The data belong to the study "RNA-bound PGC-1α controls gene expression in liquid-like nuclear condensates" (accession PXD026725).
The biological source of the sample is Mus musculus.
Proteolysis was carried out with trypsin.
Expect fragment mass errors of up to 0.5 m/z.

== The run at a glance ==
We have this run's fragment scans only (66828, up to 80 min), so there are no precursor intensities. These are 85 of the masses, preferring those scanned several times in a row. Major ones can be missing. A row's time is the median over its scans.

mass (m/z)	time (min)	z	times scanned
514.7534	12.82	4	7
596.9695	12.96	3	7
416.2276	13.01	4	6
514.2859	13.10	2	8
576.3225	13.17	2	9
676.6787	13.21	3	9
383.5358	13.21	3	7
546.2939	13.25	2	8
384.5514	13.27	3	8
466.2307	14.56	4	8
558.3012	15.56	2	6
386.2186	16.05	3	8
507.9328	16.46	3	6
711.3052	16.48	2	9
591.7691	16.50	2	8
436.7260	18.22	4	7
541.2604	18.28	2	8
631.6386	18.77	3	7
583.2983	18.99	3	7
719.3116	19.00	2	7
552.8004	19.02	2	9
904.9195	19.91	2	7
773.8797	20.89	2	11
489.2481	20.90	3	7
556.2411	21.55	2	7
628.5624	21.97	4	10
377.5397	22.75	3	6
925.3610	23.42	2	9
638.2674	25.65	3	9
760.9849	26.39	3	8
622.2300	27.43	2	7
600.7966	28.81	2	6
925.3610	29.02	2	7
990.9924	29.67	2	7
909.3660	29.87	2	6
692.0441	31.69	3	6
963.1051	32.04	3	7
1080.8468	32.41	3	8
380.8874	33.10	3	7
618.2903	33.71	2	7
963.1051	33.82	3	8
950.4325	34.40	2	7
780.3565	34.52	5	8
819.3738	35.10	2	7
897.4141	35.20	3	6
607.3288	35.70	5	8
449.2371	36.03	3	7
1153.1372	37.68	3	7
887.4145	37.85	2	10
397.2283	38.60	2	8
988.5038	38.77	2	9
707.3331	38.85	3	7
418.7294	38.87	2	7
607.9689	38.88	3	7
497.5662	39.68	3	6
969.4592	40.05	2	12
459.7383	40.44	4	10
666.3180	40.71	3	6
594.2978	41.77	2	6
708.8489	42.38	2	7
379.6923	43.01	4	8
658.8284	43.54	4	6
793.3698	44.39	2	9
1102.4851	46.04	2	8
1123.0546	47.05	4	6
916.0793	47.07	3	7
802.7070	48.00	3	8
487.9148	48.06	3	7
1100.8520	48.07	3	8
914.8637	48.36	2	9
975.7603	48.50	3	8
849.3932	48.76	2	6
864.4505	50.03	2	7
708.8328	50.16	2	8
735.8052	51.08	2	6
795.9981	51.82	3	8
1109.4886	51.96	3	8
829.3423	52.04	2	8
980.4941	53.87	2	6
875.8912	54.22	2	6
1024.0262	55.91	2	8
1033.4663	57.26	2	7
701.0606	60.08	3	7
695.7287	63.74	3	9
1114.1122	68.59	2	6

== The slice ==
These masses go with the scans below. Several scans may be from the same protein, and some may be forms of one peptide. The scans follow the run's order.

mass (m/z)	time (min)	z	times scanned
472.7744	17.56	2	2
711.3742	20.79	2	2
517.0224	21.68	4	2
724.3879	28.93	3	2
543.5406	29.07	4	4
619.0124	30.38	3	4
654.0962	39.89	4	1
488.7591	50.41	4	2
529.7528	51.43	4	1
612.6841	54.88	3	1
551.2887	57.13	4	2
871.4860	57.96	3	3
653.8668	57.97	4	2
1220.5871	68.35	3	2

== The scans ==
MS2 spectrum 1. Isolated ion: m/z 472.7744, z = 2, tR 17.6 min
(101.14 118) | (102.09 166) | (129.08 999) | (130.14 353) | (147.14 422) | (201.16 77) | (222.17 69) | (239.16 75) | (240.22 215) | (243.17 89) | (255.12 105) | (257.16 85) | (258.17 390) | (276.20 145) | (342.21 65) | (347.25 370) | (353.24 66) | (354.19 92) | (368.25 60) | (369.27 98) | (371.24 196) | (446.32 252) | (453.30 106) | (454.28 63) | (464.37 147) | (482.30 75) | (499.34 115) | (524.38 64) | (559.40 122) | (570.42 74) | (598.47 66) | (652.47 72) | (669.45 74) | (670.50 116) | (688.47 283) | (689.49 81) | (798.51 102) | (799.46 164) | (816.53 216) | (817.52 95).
Identified fragments: 101.14 is a1 | 129.08 is y1-H2O | 147.14 is y1 | 239.16 is b2-H2O | 240.22 is b2-NH3 | 257.16 is b2 | 258.17 is y2-H2O | 276.20 is y2 | 347.25 is y3 | 368.25 is b3-H2O | 369.27 is b3-NH3 | 446.32 is y4 | 482.30 is b4-NH3 | 499.34 is b4 | 559.40 is y5 | 570.42 is a5 | 598.47 is b5 | 652.47 is b6-NH3 | 669.45 is b6 | 670.50 is y6-H2O | 688.47 is y6 | 689.49 is y6 M+1 | 798.51 is b7 | 799.46 is y7-NH3 | 816.53 is y7 | 817.52 is y7 M+1
Call: KQEIVAEK
Confidence: high, 99%
Other possibilities: none

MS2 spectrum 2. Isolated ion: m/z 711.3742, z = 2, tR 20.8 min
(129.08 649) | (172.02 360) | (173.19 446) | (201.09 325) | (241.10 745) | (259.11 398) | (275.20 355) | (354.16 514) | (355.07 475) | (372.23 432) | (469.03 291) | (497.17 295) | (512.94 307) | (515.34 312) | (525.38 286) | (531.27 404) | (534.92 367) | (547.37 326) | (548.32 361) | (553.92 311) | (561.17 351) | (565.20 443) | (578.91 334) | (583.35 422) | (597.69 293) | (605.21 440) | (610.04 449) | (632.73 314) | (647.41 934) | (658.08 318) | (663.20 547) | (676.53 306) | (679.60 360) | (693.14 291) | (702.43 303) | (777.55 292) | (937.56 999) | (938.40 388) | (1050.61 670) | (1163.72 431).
Identified fragments: 129.08 is y1-H2O | 172.02 is b2 | 241.10 is b3-H2O | 259.11 is b3 | 275.20 is y2 | 354.16 is b4-H2O | 372.23 is b4 | 469.03 is y8²⁺ | 676.53 is y6 | 702.43 is precursor-H2O²⁺ | 777.55 is y7 | 937.56 is y8 | 938.40 is y8 M+1 | 1050.61 is y9 | 1163.72 is y10
Call: NGSLIC[Carbamidomethyl]TASKDKK
Confidence: high, 99%
Other possibilities: none

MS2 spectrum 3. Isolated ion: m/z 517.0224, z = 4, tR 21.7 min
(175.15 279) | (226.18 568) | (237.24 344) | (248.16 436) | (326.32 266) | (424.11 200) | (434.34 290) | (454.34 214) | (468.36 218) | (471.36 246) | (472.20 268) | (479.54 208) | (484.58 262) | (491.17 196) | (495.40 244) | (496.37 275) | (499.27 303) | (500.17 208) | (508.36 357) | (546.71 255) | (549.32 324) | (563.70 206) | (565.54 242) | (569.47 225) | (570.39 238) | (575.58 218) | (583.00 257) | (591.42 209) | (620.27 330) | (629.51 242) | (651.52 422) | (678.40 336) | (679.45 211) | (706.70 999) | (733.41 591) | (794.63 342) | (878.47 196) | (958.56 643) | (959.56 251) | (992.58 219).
Identified fragments: 248.16 is y2 | 434.34 is y4 | 549.32 is y5 | 565.54 is y10²⁺ or b5 | 651.52 is y18³⁺ | 678.40 is y6 | 794.63 is y15²⁺ | 878.47 is y8 | 992.58 is y9
Call: IKVHSAGDKHNSIEDSVTK
Confidence: high, 99%
Other possibilities: none

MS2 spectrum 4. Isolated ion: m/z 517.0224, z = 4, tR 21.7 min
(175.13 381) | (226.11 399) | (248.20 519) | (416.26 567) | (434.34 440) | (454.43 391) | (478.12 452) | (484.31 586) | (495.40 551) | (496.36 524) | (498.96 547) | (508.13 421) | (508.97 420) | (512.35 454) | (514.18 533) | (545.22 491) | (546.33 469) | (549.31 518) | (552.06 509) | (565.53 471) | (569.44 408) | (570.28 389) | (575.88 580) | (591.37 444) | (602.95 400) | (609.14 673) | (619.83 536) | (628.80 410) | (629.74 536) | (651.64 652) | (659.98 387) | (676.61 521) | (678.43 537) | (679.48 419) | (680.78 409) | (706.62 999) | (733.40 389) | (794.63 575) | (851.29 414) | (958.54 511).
Same precursor as scan 3 and at about the same time. Shared peaks include that scan's y2, y4, y5, y6, y15²⁺ and y18³⁺.
Identified fragments: 248.20 is y2 | 434.34 is y4 | 549.31 is y5 | 565.53 is y10²⁺ or b5 | 575.88 is y16³⁺ | 629.74 is y11²⁺ | 651.64 is y18³⁺ | 678.43 is y6 | 794.63 is y15²⁺
Call: IKVHSAGDKHNSIEDSVTK
Confidence: high, 99%
Other possibilities: none

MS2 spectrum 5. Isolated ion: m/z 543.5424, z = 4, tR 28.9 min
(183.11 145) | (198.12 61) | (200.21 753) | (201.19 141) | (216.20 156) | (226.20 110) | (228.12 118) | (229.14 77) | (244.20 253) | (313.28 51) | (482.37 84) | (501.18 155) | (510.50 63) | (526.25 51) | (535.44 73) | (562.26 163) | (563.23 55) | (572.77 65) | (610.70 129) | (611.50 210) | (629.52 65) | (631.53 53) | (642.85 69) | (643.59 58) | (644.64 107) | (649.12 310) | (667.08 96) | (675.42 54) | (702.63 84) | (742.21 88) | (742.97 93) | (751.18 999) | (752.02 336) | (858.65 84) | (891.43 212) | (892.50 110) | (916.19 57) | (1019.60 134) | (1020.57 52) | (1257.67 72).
Identified fragments: 200.21 is a2 | 226.20 is y2-H2O | 228.12 is b2 | 244.20 is y2 | 313.28 is a3 | 501.18 is y14³⁺ | 510.50 is y9²⁺ | 526.25 is b5-NH3 | 562.26 is y5 | 563.23 is y5 M+1 | 572.77 is y16³⁺ | 631.53 is y11²⁺ | 649.12 is y18³⁺ | 667.08 is y12²⁺ | 702.63 is y13²⁺ | 751.18 is y14²⁺ | 858.65 is y16²⁺ | 891.43 is y8 | 916.19 is y17²⁺ | 1019.60 is y9 | 1020.57 is y9 M+1
Call: NILDSKPAANKKSELSC[Carbamidomethyl]APK
Confidence: high, 99%
Other possibilities: none

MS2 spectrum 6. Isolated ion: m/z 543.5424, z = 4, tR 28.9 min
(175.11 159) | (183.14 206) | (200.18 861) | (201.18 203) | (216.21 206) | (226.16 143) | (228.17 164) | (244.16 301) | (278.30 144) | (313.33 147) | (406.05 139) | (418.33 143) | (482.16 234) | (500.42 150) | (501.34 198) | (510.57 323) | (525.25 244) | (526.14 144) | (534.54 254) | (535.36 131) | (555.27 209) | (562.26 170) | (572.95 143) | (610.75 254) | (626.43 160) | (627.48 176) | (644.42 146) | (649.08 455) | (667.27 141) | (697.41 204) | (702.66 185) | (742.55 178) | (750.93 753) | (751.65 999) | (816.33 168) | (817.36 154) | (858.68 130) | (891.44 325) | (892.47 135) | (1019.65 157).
The same precursor as scan 5 and at about the same time. Recurring here: that scan's y9, y9²⁺, y12²⁺, y13²⁺, y14²⁺, y16²⁺, y16³⁺ and y18³⁺.
Identified fragments: 200.18 is a2 | 226.16 is y2-H2O | 228.17 is b2 | 244.16 is y2 | 313.33 is a3 | 510.57 is y9²⁺ | 525.25 is b5-H2O | 562.26 is y5 | 572.95 is y16³⁺ | 649.08 is y18³⁺ | 667.27 is y12²⁺ | 702.66 is y13²⁺ | 750.93 is y14²⁺ | 858.68 is y16²⁺ | 891.44 is y8 | 1019.65 is y9
Call: NILDSKPAANKKSELSC[Carbamidomethyl]APK
Confidence: high, 99%
Other possibilities: none

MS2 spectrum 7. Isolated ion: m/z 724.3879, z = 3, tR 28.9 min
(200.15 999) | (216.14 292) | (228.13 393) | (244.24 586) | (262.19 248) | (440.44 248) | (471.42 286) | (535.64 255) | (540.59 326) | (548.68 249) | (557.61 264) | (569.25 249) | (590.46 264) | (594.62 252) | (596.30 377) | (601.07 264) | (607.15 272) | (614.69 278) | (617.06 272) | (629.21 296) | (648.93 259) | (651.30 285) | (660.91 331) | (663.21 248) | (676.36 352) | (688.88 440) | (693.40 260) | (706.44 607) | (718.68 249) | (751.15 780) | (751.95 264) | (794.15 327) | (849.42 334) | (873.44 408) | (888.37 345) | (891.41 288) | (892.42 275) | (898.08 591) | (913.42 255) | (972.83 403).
Same neutral mass as scan 5, in a different charge state and at about the same time. The peaks in common include that scan's b2, y2, y8, y14²⁺ and y18³⁺.
Identified fragments: 200.15 is a2 | 228.13 is b2 | 244.24 is y2 | 648.93 is y18³⁺ | 693.40 is y13-H2O²⁺ | 718.68 is precursor-H2O³⁺ | 751.15 is y14²⁺ | 849.42 is b16²⁺ | 891.41 is y8 | 972.83 is y18²⁺
Call: NILDSKPAANKKSELSC[Carbamidomethyl]APK
Confidence: fairly high, 90%
Other possibilities: none

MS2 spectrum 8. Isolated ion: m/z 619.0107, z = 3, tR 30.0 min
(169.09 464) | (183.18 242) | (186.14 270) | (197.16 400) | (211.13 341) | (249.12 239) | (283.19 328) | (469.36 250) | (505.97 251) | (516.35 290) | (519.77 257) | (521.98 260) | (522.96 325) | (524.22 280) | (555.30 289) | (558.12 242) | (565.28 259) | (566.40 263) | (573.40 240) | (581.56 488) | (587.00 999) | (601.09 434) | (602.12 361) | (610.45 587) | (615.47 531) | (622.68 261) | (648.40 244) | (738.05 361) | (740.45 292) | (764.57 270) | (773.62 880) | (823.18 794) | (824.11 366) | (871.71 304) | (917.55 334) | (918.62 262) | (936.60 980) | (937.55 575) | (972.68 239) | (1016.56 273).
Identified fragments: 183.18 is a2 | 211.13 is b2 | 516.35 is y15³⁺ | 581.56 is y17³⁺ | 615.47 is y5 | 738.05 is y14²⁺ | 740.45 is a8 | 764.57 is y15-H2O²⁺ | 773.62 is y15²⁺ | 823.18 is y16²⁺ | 871.71 is y17²⁺ | 917.55 is y8 | 1016.56 is y9
Call: LPVASGDKAVSSKPEEIK
Confidence: fairly high, 90%
Other possibilities: none

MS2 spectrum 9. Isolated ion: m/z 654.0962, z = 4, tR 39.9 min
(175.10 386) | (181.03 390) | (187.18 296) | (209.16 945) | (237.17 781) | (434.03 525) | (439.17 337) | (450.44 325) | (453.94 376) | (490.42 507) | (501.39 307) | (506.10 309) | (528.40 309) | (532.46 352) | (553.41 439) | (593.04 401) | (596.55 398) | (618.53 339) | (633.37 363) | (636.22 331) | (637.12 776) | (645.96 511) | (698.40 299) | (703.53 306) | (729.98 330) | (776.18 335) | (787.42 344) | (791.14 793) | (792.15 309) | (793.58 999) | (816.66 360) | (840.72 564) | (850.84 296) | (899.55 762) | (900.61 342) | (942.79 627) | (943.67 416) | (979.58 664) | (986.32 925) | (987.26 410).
Identified fragments: 175.10 is y1 | 209.16 is a2 | 237.17 is b2 | 506.10 is b5 | 703.53 is y19³⁺ | 787.42 is b8 | 791.14 is y14²⁺ | 840.72 is y15²⁺ | 942.79 is y17²⁺ | 986.32 is y18²⁺
Call: HVPTAHSGFVSTQISPRPQINPSR
Confidence: fairly high, 90%
Other possibilities: none

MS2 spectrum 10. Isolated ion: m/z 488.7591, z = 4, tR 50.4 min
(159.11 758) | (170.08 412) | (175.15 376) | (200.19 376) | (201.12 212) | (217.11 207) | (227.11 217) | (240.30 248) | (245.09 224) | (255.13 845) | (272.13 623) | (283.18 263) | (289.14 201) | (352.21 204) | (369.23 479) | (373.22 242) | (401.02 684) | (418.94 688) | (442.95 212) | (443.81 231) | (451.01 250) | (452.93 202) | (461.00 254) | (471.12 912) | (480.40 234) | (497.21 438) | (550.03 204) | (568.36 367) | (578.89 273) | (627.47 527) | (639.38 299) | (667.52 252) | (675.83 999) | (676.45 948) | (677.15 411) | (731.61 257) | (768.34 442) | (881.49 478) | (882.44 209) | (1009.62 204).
Identified fragments: 159.11 is Imm-W | 175.15 is y1 | 272.13 is a2 | 283.18 is b2-NH3 | 352.21 is y3-NH3 | 369.23 is y3 | 418.94 is y11³⁺ | 451.01 is y12³⁺ | 497.21 is y4 | 568.36 is y5 | 578.89 is y10²⁺ | 627.47 is y11²⁺ | 639.38 is y6 | 675.83 is y12²⁺ | 768.34 is y7 | 881.49 is y8 | 882.44 is y8 M+1 | 1009.62 is y9
Call: WLSSQPPFKLEAAQGHR
Confidence: high, 99%
Other possibilities: none

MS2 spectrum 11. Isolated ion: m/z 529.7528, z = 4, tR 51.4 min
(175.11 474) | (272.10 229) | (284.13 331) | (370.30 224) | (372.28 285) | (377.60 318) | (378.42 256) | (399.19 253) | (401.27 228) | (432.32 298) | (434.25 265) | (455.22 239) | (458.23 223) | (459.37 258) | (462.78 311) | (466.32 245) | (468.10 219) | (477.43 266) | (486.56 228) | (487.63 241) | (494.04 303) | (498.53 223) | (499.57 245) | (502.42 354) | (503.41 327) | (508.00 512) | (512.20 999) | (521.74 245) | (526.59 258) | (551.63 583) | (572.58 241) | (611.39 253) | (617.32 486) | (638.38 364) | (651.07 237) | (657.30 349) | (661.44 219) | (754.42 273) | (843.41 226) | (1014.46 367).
Identified fragments: 175.11 is y1 | 272.10 is y2-H2O | 432.32 is y4 | 459.37 is y8²⁺ | 462.78 is y12³⁺ | 508.00 is y9²⁺ | 551.63 is y14³⁺ or b9²⁺ | 617.32 is y6 | 638.38 is y16³⁺ | 657.30 is y17³⁺ | 754.42 is y7 | 1014.46 is y9
Call: FGFLHEEELPYHNAAADR
Confidence: high, 99%
Other possibilities: none

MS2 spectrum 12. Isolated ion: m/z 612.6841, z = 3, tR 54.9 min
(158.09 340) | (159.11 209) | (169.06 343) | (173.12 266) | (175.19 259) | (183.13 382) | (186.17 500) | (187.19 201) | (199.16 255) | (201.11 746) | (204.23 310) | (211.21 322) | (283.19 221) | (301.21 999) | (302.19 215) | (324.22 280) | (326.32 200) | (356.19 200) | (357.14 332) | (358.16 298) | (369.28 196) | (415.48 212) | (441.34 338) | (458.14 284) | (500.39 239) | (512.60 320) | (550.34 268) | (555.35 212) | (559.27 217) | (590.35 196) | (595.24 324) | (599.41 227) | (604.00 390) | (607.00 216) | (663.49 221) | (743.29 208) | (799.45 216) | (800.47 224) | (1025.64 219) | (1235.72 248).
Identified fragments: 158.09 is a2 | 169.06 is b2-NH3 | 186.17 is b2 | 204.23 is y2 | 283.19 is b3-H2O or y3-H2O | 301.21 is y3 or b3 | 369.28 is b7²⁺ | 550.34 is y10²⁺ | 559.27 is y5-H2O | 663.49 is y12²⁺
Call: NADPILISLKHGYIPGK
Confidence: fairly high, 90%
Other possibilities: none

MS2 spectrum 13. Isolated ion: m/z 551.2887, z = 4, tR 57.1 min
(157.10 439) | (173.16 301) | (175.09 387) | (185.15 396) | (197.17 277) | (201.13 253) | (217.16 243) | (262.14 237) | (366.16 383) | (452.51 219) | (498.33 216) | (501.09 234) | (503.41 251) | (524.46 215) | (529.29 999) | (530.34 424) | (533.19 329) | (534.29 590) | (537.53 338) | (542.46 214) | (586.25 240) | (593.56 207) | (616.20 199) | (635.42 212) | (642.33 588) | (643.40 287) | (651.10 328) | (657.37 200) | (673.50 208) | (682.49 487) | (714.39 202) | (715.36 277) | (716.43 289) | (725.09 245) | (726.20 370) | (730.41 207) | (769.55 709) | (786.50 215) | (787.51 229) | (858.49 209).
Identified fragments: 157.10 is y1-H2O | 175.09 is y1 | 185.15 is a2 | 529.29 is b5 or y10²⁺ | 616.20 is y5 | 673.50 is y6 or b12²⁺ | 786.50 is y7 | 858.49 is b8 or b16²⁺
Call: [Gln->pyro-Glu]-QTSTQTVEMRTVAIGEGRVR
Confidence: fairly high, 90%
Other possibilities: none

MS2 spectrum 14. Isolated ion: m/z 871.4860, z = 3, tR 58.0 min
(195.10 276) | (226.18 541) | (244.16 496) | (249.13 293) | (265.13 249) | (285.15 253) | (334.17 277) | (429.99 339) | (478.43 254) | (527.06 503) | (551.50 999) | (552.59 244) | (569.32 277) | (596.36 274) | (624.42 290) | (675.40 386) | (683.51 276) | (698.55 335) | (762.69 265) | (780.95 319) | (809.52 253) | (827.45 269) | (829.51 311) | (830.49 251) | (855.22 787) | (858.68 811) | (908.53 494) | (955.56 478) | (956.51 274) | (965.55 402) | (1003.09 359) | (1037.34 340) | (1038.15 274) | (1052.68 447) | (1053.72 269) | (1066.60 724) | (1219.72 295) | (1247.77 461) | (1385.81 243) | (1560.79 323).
Identified fragments: 226.18 is y2-H2O | 244.16 is y2 | 429.99 is y8²⁺ | 527.06 is y10²⁺ | 551.50 is y5 | 552.59 is y5 M+1 | 624.42 is b12²⁺ | 675.40 is y19³⁺ | 683.51 is y13²⁺ | 780.95 is b15²⁺ | 829.51 is b16²⁺ | 858.68 is y8 | 955.56 is y9 | 956.51 is y9 M+1 | 1037.34 is b10 | 1038.15 is b10 M+1 | 1052.68 is y10 | 1053.72 is y10 M+1 | 1247.77 is b12 | 1560.79 is b15
Call: SGTTDKPRPPPLPSEPPPPLPPLPK
Confidence: fairly high, 90%
Other possibilities: none

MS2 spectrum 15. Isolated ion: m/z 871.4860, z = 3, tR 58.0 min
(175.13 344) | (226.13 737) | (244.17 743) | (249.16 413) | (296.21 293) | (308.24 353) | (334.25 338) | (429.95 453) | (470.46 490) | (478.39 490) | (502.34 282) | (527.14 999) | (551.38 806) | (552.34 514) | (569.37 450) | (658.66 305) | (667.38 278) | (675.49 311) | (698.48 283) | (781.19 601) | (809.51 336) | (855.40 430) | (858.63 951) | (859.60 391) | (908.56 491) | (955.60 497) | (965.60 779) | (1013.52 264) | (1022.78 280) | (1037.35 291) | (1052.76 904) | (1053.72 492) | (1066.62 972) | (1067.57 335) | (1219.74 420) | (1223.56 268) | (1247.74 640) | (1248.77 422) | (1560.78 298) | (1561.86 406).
Same precursor as scan 14 and at about the same time. Recurring here: scan 14's y2, y5, y8, y8²⁺, y9, y10, y10²⁺ and y19³⁺.
Identified fragments: 226.13 is y2-H2O | 244.17 is y2 | 429.95 is y8²⁺ | 478.39 is y9²⁺ or b14³⁺ | 527.14 is y10²⁺ | 551.38 is y5 | 675.49 is y19³⁺ | 781.19 is b15²⁺ | 858.63 is y8 | 859.60 is y8 M+1 | 955.60 is y9 | 1022.78 is b20-H2O²⁺ | 1052.76 is y10 | 1053.72 is y10 M+1 | 1247.74 is b12 | 1248.77 is b12 M+1 | 1560.78 is b15
Call: SGTTDKPRPPPLPSEPPPPLPPLPK
Confidence: fairly high, 90%
Other possibilities: none

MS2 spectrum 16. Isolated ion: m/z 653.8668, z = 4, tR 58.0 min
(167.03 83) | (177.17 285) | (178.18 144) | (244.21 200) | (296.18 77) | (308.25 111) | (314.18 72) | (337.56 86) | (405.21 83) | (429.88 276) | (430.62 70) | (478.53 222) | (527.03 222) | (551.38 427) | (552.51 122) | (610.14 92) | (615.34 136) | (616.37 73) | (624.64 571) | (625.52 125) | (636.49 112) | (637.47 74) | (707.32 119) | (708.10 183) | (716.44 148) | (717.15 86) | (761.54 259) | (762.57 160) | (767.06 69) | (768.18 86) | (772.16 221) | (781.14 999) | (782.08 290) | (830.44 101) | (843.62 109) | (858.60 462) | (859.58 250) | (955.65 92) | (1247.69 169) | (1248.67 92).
The same neutral mass as scan 14, at another charge and at about the same time. Recurring here: scan 14's b12²⁺, b15²⁺, y2, y5, y8, y8²⁺, y9 and y10²⁺.
Identified fragments: 244.21 is y2 | 429.88 is y8²⁺ | 478.53 is y9²⁺ | 527.03 is y10²⁺ | 551.38 is y5 | 552.51 is y5 M+1 | 615.34 is b12-H2O²⁺ | 624.64 is b12²⁺ | 707.32 is b14-H2O²⁺ | 716.44 is b14²⁺ | 761.54 is y7 | 762.57 is y7 M+1 | 772.16 is b15-H2O²⁺ | 781.14 is b15²⁺ | 843.62 is b8 | 858.60 is y8 | 859.58 is y8 M+1 | 955.65 is y9 | 1247.69 is b12 | 1248.67 is b12 M+1
Call: SGTTDKPRPPPLPSEPPPPLPPLPK
Confidence: fairly high, 90%
Other possibilities: none

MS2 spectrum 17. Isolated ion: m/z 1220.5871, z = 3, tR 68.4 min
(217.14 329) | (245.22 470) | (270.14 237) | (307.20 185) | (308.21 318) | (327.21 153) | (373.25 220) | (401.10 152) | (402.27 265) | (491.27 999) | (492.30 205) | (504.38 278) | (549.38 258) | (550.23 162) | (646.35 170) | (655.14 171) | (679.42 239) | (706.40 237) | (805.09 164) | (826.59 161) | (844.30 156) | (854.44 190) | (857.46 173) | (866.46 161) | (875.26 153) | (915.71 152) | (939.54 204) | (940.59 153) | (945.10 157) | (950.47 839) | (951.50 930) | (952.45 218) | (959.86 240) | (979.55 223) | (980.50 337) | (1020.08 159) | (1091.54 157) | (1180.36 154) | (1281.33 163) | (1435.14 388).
Identified fragments: 270.14 is b3-H2O | 307.20 is y2 | 402.27 is b4 | 491.27 is y4 | 492.30 is y4 M+1 | 549.38 is b5 | 646.35 is b6 | 655.14 is y12²⁺ | 706.40 is y6 | 854.44 is y24³⁺ | 945.10 is y18²⁺ | 950.47 is y8
Call: SSLNFPFPPLPTMTQLPGHSSDTSGLPFSQPSC[Carbamidomethyl]K
Confidence: fairly high, 90%
Other possibilities: none

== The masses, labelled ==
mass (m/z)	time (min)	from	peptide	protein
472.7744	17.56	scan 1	KQEIVAEK	Coro1c
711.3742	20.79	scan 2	NGSLIC[Carbamidomethyl]TASKDKK	Coro1c
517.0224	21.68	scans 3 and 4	IKVHSAGDKHNSIEDSVTK	Ccnt1
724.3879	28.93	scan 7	NILDSKPAANKKSELSC[Carbamidomethyl]APK	Coro1c
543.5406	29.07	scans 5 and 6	NILDSKPAANKKSELSC[Carbamidomethyl]APK	Coro1c
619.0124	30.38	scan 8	LPVASGDKAVSSKPEEIK	Ccnt1
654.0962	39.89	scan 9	HVPTAHSGFVSTQISPRPQINPSR	Usp6nl
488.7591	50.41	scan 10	WLSSQPPFKLEAAQGHR	Ccnt1
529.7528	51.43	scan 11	FGFLHEEELPYHNAAADR	Usp6nl
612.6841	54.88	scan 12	NADPILISLKHGYIPGK	Coro1c
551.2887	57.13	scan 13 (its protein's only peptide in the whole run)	[Gln->pyro-Glu]-QTSTQTVEMRTVAIGEGRVR	Kank1 (rests on one peptide)
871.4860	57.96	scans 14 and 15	SGTTDKPRPPPLPSEPPPPLPPLPK	Ccnt1
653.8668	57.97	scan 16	SGTTDKPRPPPLPSEPPPPLPPLPK	Ccnt1
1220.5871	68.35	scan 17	SSLNFPFPPLPTMTQLPGHSSDTSGLPFSQPSC[Carbamidomethyl]K	Ccnt1

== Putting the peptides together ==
- Scans 1, 2, 5, 6, 7 and 12: 4 peptides of Coronin-1C (Coro1c, Q9WUM4). These scans cover residues 185-197, 205-212, 382-398 and 408-427 of its 474 residues.
- Scans 3, 4, 8, 10, 14, 15, 16 and 17: 5 peptides of Cyclin-T1 (Ccnt1, Q9QWV9). These scans cover residues 334-350, 463-480, 483-501, 596-629 and 700-724 of its 724 residues.
- Scans 9 and 11: 2 peptides of USP6 N-terminal-like protein (Usp6nl, Q80XC3). These scans cover residues 48-65 and 634-657 of its 819 residues.